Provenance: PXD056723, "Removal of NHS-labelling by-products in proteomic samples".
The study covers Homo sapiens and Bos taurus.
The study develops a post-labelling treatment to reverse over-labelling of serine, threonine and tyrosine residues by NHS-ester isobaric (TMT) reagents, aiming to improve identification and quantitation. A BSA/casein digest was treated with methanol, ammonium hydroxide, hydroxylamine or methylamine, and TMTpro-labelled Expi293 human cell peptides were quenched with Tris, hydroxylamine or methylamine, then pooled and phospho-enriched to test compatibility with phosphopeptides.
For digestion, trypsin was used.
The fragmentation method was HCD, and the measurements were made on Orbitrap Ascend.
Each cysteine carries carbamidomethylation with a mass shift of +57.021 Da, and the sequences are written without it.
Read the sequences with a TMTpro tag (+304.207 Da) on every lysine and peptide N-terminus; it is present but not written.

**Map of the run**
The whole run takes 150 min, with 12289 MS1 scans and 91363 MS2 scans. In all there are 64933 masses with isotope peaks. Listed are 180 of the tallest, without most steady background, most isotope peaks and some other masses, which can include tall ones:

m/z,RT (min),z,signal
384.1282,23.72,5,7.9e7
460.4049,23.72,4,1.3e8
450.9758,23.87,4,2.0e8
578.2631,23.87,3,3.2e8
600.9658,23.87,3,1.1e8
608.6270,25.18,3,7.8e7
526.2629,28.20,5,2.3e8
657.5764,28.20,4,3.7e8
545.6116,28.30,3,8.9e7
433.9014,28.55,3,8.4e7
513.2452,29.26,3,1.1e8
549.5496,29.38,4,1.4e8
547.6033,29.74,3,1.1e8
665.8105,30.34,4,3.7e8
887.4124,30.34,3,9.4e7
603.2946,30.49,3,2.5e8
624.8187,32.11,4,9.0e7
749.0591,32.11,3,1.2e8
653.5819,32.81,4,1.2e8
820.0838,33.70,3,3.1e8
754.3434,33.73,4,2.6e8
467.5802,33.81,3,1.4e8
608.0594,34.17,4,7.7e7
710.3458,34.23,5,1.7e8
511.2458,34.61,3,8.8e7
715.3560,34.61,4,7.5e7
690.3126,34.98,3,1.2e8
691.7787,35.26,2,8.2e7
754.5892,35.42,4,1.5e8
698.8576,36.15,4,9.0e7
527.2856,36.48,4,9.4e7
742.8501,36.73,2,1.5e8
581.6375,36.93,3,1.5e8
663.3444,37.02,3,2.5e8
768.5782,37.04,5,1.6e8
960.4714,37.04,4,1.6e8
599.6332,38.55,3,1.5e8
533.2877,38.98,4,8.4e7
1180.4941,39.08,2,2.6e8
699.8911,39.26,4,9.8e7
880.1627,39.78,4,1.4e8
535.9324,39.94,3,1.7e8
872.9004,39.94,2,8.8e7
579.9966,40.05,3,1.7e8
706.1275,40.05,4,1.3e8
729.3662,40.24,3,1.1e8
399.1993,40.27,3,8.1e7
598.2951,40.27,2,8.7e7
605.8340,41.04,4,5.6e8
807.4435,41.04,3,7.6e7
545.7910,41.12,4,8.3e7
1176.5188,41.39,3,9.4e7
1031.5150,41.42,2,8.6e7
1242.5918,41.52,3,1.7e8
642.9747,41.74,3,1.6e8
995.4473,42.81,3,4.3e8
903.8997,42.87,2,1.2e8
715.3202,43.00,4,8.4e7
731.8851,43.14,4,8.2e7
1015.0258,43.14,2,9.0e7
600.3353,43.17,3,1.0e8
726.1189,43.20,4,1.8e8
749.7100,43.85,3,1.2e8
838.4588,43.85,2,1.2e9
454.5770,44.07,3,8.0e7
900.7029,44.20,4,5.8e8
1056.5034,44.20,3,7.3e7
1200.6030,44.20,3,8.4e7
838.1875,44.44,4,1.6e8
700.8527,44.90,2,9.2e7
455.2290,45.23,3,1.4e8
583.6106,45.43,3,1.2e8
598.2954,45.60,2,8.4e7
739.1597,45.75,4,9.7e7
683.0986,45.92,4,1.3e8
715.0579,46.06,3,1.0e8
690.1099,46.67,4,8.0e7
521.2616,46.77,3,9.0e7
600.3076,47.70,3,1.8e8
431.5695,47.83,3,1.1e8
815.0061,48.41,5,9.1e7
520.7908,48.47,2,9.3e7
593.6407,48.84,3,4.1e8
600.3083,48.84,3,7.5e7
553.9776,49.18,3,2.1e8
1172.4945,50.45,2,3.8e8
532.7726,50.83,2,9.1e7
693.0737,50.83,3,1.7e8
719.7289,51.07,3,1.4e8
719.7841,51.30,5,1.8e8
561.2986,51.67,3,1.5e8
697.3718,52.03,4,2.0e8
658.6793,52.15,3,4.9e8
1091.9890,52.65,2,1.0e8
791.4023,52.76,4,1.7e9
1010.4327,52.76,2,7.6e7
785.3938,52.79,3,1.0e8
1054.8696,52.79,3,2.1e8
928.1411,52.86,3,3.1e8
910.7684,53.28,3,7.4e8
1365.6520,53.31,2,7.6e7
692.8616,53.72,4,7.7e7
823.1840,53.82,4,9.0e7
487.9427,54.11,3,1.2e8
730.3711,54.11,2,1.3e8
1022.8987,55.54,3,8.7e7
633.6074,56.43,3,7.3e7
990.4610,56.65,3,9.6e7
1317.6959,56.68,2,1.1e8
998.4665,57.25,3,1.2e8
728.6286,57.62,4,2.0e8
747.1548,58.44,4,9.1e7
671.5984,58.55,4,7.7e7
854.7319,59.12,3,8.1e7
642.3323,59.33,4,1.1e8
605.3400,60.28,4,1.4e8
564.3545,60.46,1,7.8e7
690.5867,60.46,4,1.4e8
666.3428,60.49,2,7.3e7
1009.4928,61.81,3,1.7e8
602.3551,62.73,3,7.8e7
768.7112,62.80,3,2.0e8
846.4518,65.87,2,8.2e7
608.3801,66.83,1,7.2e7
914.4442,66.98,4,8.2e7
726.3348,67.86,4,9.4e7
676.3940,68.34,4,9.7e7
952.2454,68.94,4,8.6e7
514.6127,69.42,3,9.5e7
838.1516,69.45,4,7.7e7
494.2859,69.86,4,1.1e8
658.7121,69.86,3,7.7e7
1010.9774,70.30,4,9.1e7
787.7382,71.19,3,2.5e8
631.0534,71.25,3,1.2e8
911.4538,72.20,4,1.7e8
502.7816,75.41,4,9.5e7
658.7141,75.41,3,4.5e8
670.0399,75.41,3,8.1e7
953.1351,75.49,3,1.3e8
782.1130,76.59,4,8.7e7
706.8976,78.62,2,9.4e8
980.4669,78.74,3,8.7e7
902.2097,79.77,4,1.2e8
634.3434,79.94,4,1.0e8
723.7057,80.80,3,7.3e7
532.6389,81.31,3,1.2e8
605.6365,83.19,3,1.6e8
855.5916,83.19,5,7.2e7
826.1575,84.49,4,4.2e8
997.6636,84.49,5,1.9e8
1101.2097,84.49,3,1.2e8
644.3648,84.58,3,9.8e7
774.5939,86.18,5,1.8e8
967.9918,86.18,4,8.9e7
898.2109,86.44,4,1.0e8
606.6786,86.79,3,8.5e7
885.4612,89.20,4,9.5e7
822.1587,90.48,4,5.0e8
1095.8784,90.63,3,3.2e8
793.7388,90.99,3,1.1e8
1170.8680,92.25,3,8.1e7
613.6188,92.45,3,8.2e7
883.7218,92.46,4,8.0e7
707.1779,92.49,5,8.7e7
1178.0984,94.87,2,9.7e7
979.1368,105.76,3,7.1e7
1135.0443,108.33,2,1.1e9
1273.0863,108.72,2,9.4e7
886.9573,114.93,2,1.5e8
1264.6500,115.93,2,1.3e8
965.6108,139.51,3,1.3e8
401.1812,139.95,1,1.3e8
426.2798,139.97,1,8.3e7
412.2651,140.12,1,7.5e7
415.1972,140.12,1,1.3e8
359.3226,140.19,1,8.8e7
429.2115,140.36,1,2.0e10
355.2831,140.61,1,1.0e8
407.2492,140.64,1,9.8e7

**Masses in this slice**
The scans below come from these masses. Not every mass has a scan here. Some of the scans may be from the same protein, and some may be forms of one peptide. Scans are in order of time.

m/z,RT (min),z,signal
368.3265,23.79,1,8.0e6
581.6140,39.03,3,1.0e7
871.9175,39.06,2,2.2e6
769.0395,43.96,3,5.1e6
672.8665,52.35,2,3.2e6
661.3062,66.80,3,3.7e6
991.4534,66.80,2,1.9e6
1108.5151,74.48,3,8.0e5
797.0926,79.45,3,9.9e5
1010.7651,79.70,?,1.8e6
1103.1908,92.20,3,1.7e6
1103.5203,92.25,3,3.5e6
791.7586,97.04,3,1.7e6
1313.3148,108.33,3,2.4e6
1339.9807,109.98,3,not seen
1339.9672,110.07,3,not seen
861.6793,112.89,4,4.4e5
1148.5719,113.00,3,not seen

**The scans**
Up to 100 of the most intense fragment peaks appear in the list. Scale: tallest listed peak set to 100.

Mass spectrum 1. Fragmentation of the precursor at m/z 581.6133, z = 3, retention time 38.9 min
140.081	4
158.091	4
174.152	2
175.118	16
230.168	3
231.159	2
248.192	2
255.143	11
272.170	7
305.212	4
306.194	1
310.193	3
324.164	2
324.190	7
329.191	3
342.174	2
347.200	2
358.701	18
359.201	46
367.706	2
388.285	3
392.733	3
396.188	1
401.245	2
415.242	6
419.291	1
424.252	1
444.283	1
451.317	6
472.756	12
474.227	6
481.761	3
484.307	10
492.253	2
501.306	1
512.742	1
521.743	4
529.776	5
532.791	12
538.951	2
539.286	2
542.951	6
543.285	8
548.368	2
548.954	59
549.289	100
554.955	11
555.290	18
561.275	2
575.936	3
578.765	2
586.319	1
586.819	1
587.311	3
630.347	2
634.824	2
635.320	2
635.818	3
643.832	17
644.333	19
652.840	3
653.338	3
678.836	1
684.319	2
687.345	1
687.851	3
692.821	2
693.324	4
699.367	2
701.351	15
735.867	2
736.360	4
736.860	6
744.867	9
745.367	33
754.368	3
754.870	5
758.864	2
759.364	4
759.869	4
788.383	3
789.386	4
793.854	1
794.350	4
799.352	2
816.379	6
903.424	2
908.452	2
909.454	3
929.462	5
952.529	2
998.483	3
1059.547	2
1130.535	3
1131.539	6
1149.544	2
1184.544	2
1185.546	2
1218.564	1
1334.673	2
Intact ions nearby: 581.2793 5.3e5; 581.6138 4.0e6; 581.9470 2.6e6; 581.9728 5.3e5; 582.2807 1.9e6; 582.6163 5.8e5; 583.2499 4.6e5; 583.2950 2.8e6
Best candidate: RGES(ph)LDNLDSPR
ID confidence: 99%
Peak annotations: 549.289 = parent-H3PO4+++ 13C, 548.954 = parent-H3PO4+++, 359.201 = y3, 644.333 = b9-H3PO4++ 13C, 358.701 = b4-H3PO4++, 643.832 = b9-H3PO4++, 175.118 = y1, 701.351 = y6, 472.756 = b6-H3PO4++, 255.143 = y2-NH3, 272.170 = y2, 324.190 = b3++, 816.379 = y7, 474.227 = y4, 415.242 = b5-H3PO4++, 929.462 = y8, 529.776 = b7-H3PO4++, 305.212 = cleaved tag, 521.743 = b6++, 158.091 = y1-NH3, 998.483 = y9-H3PO4, 587.311 = y5, 575.936 = parent-NH3+++, 1185.546 = y11-H3PO4 13C, 342.174 = y3-NH3, 1184.544 = y11-H3PO4, 692.821 = b9++, 231.159 = b1++, 578.765 = b7++, 735.867 = b11-H3PO4++, 799.352 = y7-NH3, 630.347 = b3-NH3, 501.306 = b2-NH3, 586.819 = b8-H3PO4++ 13C, 586.319 = b8-H3PO4++, 687.345 = b10-H3PO4++, 512.742 = b6-H2O++

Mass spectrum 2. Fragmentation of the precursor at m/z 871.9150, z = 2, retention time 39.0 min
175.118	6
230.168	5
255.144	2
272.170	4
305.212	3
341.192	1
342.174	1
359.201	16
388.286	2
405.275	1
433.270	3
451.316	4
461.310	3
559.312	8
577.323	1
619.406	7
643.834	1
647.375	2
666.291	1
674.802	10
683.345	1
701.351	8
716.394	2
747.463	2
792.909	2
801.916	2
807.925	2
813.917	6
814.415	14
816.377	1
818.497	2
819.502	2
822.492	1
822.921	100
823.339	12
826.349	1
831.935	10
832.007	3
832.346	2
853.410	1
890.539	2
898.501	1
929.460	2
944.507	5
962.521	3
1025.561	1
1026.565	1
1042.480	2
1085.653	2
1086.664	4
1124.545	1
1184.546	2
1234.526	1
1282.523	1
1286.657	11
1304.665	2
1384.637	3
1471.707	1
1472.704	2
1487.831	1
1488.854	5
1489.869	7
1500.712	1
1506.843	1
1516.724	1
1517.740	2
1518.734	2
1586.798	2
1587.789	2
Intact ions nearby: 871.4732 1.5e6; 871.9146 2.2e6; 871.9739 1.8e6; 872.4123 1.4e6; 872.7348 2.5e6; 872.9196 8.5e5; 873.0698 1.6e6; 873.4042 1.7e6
Same neutral mass as scan 1, at another charge and at about the same time. Shared peaks include scan 1's y1, y2, y3, y6, y7 and y8.
Best candidate: RGES(ph)LDNLDSPR
ID confidence: 99%
Peak annotations: 822.921 = parent-H3PO4++, 359.201 = y3, 1286.657 = b9-H3PO4, 701.351 = y6, 175.118 = y1, 944.507 = b6-H3PO4, 272.170 = y2, 461.310 = b1, 305.212 = cleaved tag, 1384.637 = b9, 255.144 = y2-NH3, 647.375 = b3, 716.394 = b4-H3PO4, 1184.546 = y11-H3PO4, 1042.480 = b6, 929.460 = y8, 683.345 = y6-H2O, 342.174 = y3-NH3, 816.377 = y7, 1282.523 = y11, 643.834 = b9-H3PO4++, 341.192 = y3-H2O

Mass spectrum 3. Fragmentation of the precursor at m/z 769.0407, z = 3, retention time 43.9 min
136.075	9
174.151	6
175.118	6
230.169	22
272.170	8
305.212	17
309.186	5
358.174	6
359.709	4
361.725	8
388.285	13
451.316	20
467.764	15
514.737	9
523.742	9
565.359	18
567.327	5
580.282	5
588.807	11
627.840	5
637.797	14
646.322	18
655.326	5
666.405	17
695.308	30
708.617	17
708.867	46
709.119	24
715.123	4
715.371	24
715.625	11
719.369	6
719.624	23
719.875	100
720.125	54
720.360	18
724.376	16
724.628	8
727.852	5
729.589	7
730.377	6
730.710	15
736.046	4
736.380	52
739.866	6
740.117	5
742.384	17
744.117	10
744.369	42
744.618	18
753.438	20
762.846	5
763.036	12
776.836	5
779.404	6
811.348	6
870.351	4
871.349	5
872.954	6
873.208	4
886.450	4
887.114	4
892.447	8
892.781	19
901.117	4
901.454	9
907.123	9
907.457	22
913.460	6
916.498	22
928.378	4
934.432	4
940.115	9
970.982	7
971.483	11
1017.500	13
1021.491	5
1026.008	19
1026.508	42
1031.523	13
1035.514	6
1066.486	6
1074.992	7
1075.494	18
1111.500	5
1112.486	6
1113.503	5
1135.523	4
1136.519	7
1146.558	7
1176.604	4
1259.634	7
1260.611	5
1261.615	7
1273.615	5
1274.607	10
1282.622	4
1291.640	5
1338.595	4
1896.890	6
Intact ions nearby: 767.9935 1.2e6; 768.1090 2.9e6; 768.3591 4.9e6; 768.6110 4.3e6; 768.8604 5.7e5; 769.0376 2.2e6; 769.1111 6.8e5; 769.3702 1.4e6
Best candidate: S(ph)RSTTELDDYSTNK
ID confidence: 55%
Other possibilities: SRS(ph)TTELDDYSTNK 45%
Same sequence; the site is what is uncertain.
Peak annotations (top candidate): 736.380 = parent-H3PO4+++, 695.308 = b9++, 916.498 = y5, 451.316 = y1, 753.438 = y4, 646.322 = b9-H3PO4++, 565.359 = y2, 666.405 = y3, 305.212 = cleaved tag, 637.797 = b8++, 1031.523 = y6, 763.036 = parent-H2O+++, 588.807 = b8-H3PO4++, 523.742 = b6++, 136.075 = immonium Y, 514.737 = b6-H2O++, 1146.558 = y7, 1259.634 = y8, 811.348 = b11-H2O++, 358.174 = b3++, 1291.640 = b9-H3PO4, 580.282 = b7++, 309.186 = b3-H3PO4++, 727.852 = b10-H3PO4++, 776.836 = b10++, 359.709 = b4-H3PO4++, 1176.604 = b8-H3PO4

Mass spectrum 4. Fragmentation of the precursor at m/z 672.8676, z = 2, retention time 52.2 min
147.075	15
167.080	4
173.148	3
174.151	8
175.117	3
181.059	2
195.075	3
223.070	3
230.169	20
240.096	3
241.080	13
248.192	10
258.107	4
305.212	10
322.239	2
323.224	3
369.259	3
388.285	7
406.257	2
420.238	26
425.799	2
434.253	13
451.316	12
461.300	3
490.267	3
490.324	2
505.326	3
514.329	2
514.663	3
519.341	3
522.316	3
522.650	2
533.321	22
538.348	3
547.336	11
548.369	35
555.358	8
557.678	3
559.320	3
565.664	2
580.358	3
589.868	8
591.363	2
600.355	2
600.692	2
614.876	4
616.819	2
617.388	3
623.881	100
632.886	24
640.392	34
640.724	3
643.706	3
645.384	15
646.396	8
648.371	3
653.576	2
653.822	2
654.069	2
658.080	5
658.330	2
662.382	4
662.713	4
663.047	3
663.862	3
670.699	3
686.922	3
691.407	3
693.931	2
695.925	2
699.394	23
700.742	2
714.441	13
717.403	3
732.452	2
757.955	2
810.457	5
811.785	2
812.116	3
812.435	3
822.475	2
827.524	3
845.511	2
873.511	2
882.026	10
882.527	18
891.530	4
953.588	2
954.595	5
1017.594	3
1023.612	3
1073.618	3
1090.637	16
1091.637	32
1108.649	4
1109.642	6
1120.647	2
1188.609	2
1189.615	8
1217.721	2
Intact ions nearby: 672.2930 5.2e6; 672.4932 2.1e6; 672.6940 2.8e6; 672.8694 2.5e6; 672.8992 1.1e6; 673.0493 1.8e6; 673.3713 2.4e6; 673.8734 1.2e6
Best candidate: not identified

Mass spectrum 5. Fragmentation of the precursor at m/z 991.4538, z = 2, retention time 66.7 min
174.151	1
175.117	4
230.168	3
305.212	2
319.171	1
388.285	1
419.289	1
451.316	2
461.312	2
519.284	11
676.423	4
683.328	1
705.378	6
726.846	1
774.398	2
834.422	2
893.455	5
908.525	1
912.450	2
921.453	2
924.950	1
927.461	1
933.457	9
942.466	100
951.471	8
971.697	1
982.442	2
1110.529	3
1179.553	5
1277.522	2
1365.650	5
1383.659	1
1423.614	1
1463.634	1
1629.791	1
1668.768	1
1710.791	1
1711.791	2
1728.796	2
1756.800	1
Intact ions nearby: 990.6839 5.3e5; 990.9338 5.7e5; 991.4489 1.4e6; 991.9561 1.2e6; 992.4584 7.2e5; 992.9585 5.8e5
Best candidate: REDS(ph)FESLDSLGSR
ID confidence: 99%
Peak annotations: 942.466 = parent-H3PO4++, 519.284 = y5, 705.378 = b3, 1179.553 = y11-H3PO4, 1365.650 = b9-H3PO4, 175.117 = y1, 1110.529 = y10, 774.398 = b4-H3PO4, 982.442 = parent-H2O++, 305.212 = cleaved tag, 1277.522 = y11, 834.422 = y8, 461.312 = b1, 683.328 = b9-H3PO4++, 319.171 = y3, 1423.614 = y13-H3PO4, 1463.634 = b9, 726.846 = b10-H3PO4++

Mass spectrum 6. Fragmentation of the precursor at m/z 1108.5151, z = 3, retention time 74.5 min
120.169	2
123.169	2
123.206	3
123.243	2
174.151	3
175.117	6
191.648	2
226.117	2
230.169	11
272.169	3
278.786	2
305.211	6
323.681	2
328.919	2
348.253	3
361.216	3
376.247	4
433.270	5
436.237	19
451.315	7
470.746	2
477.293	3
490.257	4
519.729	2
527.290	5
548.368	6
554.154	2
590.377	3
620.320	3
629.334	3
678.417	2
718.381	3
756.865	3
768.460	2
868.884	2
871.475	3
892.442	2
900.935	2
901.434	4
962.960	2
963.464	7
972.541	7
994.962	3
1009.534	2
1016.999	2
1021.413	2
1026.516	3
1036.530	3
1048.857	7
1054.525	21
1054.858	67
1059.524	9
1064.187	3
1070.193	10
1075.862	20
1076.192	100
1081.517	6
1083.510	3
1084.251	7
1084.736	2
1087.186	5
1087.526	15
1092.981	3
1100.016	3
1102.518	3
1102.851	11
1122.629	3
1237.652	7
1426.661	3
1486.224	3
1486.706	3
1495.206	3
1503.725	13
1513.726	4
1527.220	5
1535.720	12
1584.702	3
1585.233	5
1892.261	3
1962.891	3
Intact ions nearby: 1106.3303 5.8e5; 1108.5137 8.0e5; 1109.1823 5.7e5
Best candidate: ATLSSTSGLDLM(ox)SESGEGEIS(ph)PQREVSR
ID confidence: 99%
Peak annotations: 1075.862 = parent-H3PO4+++, 436.237 = y7++, 1087.526 = parent-CH4SO+++ 13C, 1102.851 = parent-NH3+++, 1237.652 = b10, 175.117 = y1, 305.211 = cleaved tag, 527.290 = y9-H3PO4++, 1087.186 = parent-CH4SO+++, 376.247 = b1, 490.257 = y4, 620.320 = y11-H3PO4++, 590.377 = b3, 756.865 = y14-H3PO4++, 361.216 = y3, 477.293 = b2, 629.334 = y5-NH3, 1122.629 = b9, 994.962 = y18-H3PO4++, 871.475 = y7, 348.253 = a1, 1102.518 = parent-H2O+++, 323.681 = y5++, 519.729 = y8++, 470.746 = y8-H3PO4++, 1009.534 = b8

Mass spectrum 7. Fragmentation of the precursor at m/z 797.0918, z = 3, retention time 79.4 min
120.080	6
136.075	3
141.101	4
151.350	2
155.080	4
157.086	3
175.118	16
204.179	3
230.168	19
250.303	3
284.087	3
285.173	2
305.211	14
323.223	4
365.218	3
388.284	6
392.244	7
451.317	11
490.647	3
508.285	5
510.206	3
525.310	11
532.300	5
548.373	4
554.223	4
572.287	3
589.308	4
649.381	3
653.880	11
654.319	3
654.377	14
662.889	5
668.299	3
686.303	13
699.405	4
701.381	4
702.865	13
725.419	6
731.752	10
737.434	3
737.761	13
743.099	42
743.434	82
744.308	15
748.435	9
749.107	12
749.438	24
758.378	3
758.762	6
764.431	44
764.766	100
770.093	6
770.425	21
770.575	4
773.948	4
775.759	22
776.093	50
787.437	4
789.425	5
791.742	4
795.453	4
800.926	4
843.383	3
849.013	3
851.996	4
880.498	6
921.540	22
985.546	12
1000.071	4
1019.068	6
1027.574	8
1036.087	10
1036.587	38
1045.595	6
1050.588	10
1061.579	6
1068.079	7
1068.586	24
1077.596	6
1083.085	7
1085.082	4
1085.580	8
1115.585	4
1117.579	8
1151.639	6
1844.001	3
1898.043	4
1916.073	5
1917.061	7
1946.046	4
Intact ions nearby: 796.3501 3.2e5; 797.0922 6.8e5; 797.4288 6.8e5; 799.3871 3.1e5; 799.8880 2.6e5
Best candidate: SAS(ph)VNKEPVSLPGIM(ox)R
ID confidence: 95%
Peak annotations: 764.766 = parent-H3PO4+++ 13C, 776.093 = parent-CH4SO+++ 13C, 764.431 = parent-H3PO4+++, 921.540 = y9-CH4SO, 775.759 = parent-CH4SO+++, 175.118 = y1, 305.211 = cleaved tag, 654.377 = b7-H3PO4++ 13C, 702.865 = b7++, 985.546 = y9, 525.310 = y5-CH4SO, 653.880 = b7-H3PO4++, 1050.588 = y10-CH4SO, 392.244 = b1, 880.498 = y13++, 789.425 = y7, 532.300 = b3-H3PO4, 589.308 = y5, 800.926 = b9++, 795.453 = b10-H3PO4++, 851.996 = b11-H3PO4++, 773.948 = y11++, 1898.043 = b12, 572.287 = y5-NH3, 843.383 = b5

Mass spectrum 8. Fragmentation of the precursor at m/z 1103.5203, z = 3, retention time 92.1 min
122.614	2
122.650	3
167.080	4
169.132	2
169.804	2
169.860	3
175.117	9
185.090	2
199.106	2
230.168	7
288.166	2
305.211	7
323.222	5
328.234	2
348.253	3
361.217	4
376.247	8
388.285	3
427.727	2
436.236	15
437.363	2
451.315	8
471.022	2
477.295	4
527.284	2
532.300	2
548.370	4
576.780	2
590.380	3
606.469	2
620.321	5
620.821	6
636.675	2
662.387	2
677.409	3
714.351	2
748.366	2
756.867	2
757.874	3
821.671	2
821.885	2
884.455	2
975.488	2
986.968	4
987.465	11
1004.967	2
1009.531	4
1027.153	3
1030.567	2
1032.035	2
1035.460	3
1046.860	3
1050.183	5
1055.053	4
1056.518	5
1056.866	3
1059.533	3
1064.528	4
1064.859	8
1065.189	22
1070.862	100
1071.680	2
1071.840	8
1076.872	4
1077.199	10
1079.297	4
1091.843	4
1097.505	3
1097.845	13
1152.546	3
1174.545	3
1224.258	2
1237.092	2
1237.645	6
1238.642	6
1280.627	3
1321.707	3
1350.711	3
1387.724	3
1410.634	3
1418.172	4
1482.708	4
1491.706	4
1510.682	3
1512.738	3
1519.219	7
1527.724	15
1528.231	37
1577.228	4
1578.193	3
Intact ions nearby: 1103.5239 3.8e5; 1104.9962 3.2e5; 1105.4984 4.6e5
Best candidate: ATLSSTSGLDLMSESGEGEIS(ph)PQREVSR isolated at M+1
ID confidence: 90%
Peak annotations: 436.236 = y7++, 1097.845 = parent-NH3+++ 13C, 987.465 = y18-H3PO4++ 13C, 175.117 = y1, 376.247 = b1, 305.211 = cleaved tag, 620.821 = y11-H3PO4++ 13C, 1238.642 = b10 13C, 1237.645 = b10, 620.321 = y11-H3PO4++, 477.295 = b2, 361.217 = y3, 986.968 = y18-H3PO4++, 1009.531 = b8, 677.409 = b4, 590.380 = b3, 1097.505 = parent-NH3+++, 348.253 = a1, 1512.738 = y14-H3PO4, 756.867 = y14-H3PO4++, 427.727 = y7-NH3++, 527.284 = y9-H3PO4++

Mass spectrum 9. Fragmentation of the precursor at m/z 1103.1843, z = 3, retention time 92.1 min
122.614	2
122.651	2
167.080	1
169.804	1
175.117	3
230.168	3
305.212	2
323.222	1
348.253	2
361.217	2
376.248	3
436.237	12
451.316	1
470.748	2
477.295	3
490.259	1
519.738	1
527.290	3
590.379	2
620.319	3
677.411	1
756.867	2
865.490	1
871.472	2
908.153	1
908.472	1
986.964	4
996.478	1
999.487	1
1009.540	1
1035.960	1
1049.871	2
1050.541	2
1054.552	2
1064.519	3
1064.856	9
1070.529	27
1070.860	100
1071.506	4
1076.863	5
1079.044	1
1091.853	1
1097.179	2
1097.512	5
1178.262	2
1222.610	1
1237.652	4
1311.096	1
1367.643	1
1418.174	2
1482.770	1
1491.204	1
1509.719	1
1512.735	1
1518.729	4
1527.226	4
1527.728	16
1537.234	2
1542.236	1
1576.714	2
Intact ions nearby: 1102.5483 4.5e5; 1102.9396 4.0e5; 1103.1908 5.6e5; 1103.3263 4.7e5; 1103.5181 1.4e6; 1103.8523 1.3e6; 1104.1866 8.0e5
Relative to scan 6, the neutral mass is about 15.99 Da lighter. The peaks in common include scan 6's b8, b10, y1, y3, y4, y7, y7++ and y8++.
Best candidate: ATLSSTSGLDLMSESGEGEIS(ph)PQREVSR
ID confidence: 99%
Peak annotations: 1070.860 = parent-H3PO4+++ 13C, 1070.529 = parent-H3PO4+++, 436.237 = y7++, 1097.512 = parent-NH3+++, 986.964 = y18-H3PO4++, 1237.652 = b10, 175.117 = y1, 376.248 = b1, 527.290 = y9-H3PO4++, 477.295 = b2, 620.319 = y11-H3PO4++, 871.472 = y7, 590.379 = b3, 756.867 = y14-H3PO4++, 305.212 = cleaved tag, 470.748 = y8-H3PO4++, 1097.179 = parent-H2O+++, 361.217 = y3, 348.253 = a1, 677.411 = b4, 1009.540 = b8, 490.259 = y4, 1512.735 = y14-H3PO4, 865.490 = b6, 519.738 = y8++, 1035.960 = y18++

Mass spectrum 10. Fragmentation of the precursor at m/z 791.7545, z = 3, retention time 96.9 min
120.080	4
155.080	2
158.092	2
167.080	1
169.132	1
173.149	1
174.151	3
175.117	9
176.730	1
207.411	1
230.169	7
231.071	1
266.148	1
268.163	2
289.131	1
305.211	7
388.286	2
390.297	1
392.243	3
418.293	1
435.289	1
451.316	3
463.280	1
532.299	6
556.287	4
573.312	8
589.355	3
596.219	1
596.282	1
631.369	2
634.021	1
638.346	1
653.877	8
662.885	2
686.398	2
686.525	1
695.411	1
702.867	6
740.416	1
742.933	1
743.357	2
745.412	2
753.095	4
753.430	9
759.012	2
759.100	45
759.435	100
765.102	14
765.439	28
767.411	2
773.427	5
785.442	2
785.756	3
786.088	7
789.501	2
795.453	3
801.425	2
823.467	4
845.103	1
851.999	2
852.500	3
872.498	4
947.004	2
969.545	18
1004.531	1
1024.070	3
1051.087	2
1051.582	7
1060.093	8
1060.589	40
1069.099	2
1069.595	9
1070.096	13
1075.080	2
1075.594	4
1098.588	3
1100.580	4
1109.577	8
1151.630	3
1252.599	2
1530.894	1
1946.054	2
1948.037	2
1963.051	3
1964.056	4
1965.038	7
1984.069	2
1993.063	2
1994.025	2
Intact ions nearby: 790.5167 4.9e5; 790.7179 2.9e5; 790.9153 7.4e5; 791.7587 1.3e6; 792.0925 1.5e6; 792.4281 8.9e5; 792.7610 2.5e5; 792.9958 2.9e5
Compared with scan 7, this peptide measures about 16.01 Da lighter. Recurring here: scan 7's b1, b7++ and y1. Moved by the same mass: that scan's y7 to 773.427, y9 to 969.545.
Best candidate: SAS(ph)VNKEPVSLPGIMR
ID confidence: 99%
Peak annotations: 759.435 = parent-H3PO4+++ 13C, 759.100 = parent-H3PO4+++, 969.545 = y9, 175.117 = y1, 573.312 = y5, 653.877 = b7-H3PO4++, 786.088 = parent-NH3+++, 305.211 = cleaved tag, 532.299 = b3-H3PO4, 702.867 = b7++, 773.427 = y7, 872.498 = y8, 556.287 = y5-NH3, 392.243 = b1, 852.500 = b11-H3PO4++ 13C, 785.756 = parent-H2O+++, 795.453 = b10-H3PO4++, 1098.588 = y10, 589.355 = b6-H3PO4++, 851.999 = b11-H3PO4++, 686.398 = y6, 268.163 = int(LPG), 158.092 = y1-NH3, 947.004 = y14-H2O++, 631.369 = b4-H3PO4, 745.412 = b5-H3PO4, 1051.087 = b15-H3PO4++, 1530.894 = y11, 435.289 = a2, 638.346 = b6++, 289.131 = y2-NH3, 463.280 = b2

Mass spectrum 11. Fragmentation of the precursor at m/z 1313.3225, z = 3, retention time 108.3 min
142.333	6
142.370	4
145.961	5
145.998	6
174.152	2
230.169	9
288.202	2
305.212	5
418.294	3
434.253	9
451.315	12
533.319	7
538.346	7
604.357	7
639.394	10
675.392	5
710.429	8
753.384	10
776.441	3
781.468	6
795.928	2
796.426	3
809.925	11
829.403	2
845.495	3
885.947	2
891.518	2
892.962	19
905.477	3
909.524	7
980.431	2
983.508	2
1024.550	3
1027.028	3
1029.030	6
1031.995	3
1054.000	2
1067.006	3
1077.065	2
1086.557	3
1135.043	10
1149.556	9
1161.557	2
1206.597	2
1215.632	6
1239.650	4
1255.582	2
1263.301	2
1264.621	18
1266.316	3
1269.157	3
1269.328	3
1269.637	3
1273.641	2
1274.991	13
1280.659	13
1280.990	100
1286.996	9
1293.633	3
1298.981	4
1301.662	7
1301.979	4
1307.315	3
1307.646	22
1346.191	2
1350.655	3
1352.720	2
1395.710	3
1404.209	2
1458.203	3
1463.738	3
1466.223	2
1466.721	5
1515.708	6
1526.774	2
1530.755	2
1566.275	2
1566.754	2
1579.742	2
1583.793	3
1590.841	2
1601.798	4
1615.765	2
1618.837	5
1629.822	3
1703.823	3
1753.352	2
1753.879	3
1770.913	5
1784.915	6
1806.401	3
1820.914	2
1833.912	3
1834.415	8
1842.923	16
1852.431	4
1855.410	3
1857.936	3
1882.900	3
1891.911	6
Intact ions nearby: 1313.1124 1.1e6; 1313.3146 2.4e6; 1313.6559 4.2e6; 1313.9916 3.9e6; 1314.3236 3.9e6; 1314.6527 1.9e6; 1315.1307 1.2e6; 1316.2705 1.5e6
Best candidate: EVAATEEDVTRLPS(ph)PTSPFSSLSQDQAATSK
ID confidence: 99%
Peak annotations: 1307.646 = parent-NH3+++, 892.962 = b14-H3PO4++, 1280.659 = parent-H3PO4+++, 451.315 = y1, 809.925 = b12++, 753.384 = b11++, 639.394 = y3, 434.253 = b1, 1149.556 = b8, 710.429 = y4, 604.357 = b3, 909.524 = y6, 538.346 = y2, 533.319 = b2, 781.468 = y5, 1784.915 = b14-H3PO4, 305.212 = cleaved tag, 1618.837 = b12, 675.392 = b4, 1770.913 = y14, 1466.721 = b25-H3PO4++ 13C, 1239.650 = y9, 1024.550 = y7, 905.477 = b6, 1031.995 = b16-H2O++, 776.441 = b5, 1882.900 = b14, 1307.315 = parent-H2O+++, 1857.936 = y15, 1753.879 = y14-NH3, 1352.720 = y10, 1346.191 = y23-H3PO4++, 891.518 = y6-H2O, 1526.774 = y12, 1466.223 = b25-H3PO4++, 885.947 = y14++, 1590.841 = a12

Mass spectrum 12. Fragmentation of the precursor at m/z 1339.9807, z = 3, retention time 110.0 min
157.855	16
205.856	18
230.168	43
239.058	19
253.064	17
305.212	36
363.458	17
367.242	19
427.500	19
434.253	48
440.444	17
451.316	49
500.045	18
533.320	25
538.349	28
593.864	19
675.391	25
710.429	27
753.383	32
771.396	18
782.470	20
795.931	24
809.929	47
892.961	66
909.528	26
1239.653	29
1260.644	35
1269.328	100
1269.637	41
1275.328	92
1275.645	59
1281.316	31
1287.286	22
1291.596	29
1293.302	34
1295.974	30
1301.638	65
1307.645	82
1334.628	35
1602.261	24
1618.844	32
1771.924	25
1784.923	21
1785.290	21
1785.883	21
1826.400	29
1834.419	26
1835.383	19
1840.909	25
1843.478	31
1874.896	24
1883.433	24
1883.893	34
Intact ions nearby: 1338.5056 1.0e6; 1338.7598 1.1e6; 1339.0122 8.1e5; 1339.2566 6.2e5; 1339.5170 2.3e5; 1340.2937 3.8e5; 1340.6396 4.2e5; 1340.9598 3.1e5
Compared with scan 11, the neutral mass is about 79.97 Da heavier. The peaks in common include scan 11's b11++, b12, b12++, y1, y2, y4, y6 and y9.
Best candidate: EVAATEEDVTRLPS(ph)PTS(ph)PFSSLSQDQAATSK
ID confidence: 50%
Other possibilities: EVAATEEDVTRLPS(ph)PTSPFS(ph)SLSQDQAATSK 15%; EVAATEEDVTRLPS(ph)PTSPFSS(ph)LSQDQAATSK 15%
Same sequence; the site is what is uncertain.
Peak annotations (top candidate): 892.961 = b14-H3PO4++, 451.316 = y1, 434.253 = b1, 809.929 = b12++, 305.212 = cleaved tag, 1618.844 = b12, 753.383 = b11++, 1239.653 = y9, 538.349 = y2, 710.429 = y4, 909.528 = y6, 533.320 = b2, 675.391 = b4, 1784.923 = b14-H3PO4, 367.242 = int(RLP)

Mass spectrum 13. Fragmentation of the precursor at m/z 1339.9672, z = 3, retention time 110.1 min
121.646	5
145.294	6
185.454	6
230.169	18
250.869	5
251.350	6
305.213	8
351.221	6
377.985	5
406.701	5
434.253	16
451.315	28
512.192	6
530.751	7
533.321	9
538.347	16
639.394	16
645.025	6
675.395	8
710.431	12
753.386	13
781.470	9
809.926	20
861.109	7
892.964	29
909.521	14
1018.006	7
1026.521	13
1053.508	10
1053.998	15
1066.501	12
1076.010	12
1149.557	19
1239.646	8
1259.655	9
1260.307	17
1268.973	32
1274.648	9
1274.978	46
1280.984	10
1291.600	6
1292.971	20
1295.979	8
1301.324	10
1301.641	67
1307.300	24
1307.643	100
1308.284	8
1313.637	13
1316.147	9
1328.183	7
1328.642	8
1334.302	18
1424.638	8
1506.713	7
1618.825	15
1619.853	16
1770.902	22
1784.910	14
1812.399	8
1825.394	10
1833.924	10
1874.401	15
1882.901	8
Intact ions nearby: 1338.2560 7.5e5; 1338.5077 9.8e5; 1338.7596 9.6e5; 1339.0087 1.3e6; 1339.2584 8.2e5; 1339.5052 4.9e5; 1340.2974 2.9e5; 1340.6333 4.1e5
Relative to scan 11, the neutral mass is about 79.93 Da heavier. Shared peaks include that scan's y1, y2, y3, y4, y5, y6, y9 and y14.
Best candidate: EVAATEEDVTRLPS(ph)PTS(ph)PFSSLSQDQAATSK
ID confidence: 85%
Peak annotations: 1307.643 = parent-H3PO4+++ 13C, 892.964 = b14-H3PO4++, 451.315 = y1, 1307.300 = parent-H3PO4+++, 1770.902 = y14, 809.926 = b12++, 1149.557 = b8, 1334.302 = parent-NH3+++, 538.347 = y2, 434.253 = b1, 639.394 = y3, 1784.910 = b14-H3PO4, 909.521 = y6, 753.386 = b11++, 710.431 = y4, 533.321 = b2, 781.470 = y5, 305.213 = cleaved tag, 675.395 = b4, 1882.901 = b14, 1424.638 = b23-H2O++, 1239.646 = y9

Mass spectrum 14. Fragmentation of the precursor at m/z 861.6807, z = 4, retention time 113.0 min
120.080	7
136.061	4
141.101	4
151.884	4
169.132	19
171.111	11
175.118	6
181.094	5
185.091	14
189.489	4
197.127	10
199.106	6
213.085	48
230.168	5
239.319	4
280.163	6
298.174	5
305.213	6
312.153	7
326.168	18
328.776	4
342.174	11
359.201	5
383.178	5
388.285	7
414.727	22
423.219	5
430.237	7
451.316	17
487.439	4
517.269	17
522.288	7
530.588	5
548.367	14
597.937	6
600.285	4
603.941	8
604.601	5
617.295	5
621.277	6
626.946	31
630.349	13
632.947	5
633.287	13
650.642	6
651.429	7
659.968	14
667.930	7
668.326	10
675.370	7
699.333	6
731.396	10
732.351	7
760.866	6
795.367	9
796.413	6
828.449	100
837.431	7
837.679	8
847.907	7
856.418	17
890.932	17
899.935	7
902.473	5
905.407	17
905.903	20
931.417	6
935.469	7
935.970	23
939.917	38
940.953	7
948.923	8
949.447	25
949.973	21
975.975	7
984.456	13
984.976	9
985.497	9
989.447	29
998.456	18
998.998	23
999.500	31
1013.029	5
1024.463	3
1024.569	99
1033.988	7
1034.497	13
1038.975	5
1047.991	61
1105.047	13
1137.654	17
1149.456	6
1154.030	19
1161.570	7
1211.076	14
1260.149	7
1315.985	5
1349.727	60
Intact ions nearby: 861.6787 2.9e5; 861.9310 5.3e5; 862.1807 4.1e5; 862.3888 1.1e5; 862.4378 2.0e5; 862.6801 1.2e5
Best candidate: RRS(ph)QFFEQGSSDSVVPDLPVPTISAPSR
ID confidence: 95%
Peak annotations: 828.449 = y8, 1024.569 = y10, 1047.991 = b15++, 1349.727 = y13, 213.085 = int(PD), 939.917 = b13-H2O++, 999.500 = b15-H3PO4++ 13C, 989.447 = b14-H2O++, 998.998 = b15-H3PO4++, 414.727 = y8++, 905.903 = b12++ 13C, 169.132 = int(VP-CO), 1154.030 = b17++, 326.168 = int(PDL), 998.456 = b14++, 856.418 = b12-H3PO4++, 1137.654 = y11, 517.269 = y5, 905.407 = b12++, 185.091 = int(PS), 1105.047 = b17-H3PO4++, 630.349 = y6, 342.174 = y3-NH3, 171.111 = int(PT-CO), 668.326 = b7++, 197.127 = int(VP), 731.396 = y7, 795.367 = b10-H2O++, 603.941 = b12+++, 948.923 = b13++, 522.288 = int(PDLPV), 732.351 = b8++, 899.935 = b13-H3PO4++, 1161.570 = b18-H3PO4++, 120.080 = immonium F, 430.237 = y4, 312.153 = int(VPD), 675.370 = y13++, 199.106 = int(PT), 305.213 = cleaved tag, 760.866 = b9++, 175.118 = y1, 280.163 = int(VPT-H2O), 181.094 = int(PT-H2O), 298.174 = int(VPT), 1038.975 = b15-H2O++, 632.947 = b13+++, 359.201 = y3, 423.219 = int(PDLP)

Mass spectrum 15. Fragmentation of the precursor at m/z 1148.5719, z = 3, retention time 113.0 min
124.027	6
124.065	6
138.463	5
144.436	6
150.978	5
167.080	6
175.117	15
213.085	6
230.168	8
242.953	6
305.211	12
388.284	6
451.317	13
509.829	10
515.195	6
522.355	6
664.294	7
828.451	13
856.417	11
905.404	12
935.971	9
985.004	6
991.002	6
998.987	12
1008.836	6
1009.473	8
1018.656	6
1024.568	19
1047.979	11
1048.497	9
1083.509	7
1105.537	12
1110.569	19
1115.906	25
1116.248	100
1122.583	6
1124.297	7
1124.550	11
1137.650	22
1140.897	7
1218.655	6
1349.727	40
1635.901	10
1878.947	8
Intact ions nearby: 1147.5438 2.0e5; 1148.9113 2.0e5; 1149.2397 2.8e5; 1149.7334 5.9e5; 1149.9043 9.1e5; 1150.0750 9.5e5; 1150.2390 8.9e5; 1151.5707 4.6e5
Best candidate: RRSQFFEQGS(ph)SDSVVPDLPVPTISAPSR
ID confidence: 40%
Other possibilities: RRSQFFEQGSS(ph)DSVVPDLPVPTISAPSR 35%; RRS(ph)QFFEQGSSDSVVPDLPVPTISAPSR 15%
Same sequence; the site is what is uncertain.
Peak annotations (top candidate): 1349.727 = y13, 1115.906 = parent-H3PO4+++, 1137.650 = y11, 1024.568 = y10, 175.117 = y1, 828.451 = y8, 305.211 = cleaved tag, 905.404 = b12++, 1047.979 = b15++, 856.417 = b12-H3PO4++

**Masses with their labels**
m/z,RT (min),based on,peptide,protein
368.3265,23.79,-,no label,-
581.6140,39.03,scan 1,RGES(ph)LDNLDSPR,LMO7
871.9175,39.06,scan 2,RGES(ph)LDNLDSPR,LMO7
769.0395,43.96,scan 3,S(ph)RSTTELDDYSTNK (site uncertain),LMO7
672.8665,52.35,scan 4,no label,-
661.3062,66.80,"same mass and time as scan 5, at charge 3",REDS(ph)FESLDSLGSR,LMO7
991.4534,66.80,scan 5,REDS(ph)FESLDSLGSR,LMO7
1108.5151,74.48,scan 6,ATLSSTSGLDLM(ox)SESGEGEIS(ph)PQREVSR,LMO7
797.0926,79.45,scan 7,SAS(ph)VNKEPVSLPGIM(ox)R,LMO7
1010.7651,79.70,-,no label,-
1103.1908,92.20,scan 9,ATLSSTSGLDLMSESGEGEIS(ph)PQREVSR,LMO7
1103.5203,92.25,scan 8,ATLSSTSGLDLMSESGEGEIS(ph)PQREVSR isolated at M+1,LMO7
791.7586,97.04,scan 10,SAS(ph)VNKEPVSLPGIMR,LMO7
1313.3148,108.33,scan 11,EVAATEEDVTRLPS(ph)PTSPFSSLSQDQAATSK,LMO7
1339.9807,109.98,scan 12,EVAATEEDVTRLPS(ph)PTS(ph)PFSSLSQDQAATSK (uncertain),"LMO7, if the peptide is right"
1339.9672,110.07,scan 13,EVAATEEDVTRLPS(ph)PTS(ph)PFSSLSQDQAATSK,LMO7
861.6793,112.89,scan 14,RRS(ph)QFFEQGSSDSVVPDLPVPTISAPSR,LMO7
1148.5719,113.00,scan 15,RRSQFFEQGS(ph)SDSVVPDLPVPTISAPSR (site uncertain),LMO7

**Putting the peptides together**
- Scans 1, 2, 3, 5, 6, 7, 8, 9, 10, 11, 13, 14 and 15: 7 peptides of LIM domain only protein 7 (LMO7, Q8WWI1). These scans cover residues 243-256, 975-1033, 1195-1222, 1421-1434 and 1491-1518 of its 1683 residues. Scan 12 may belong here too.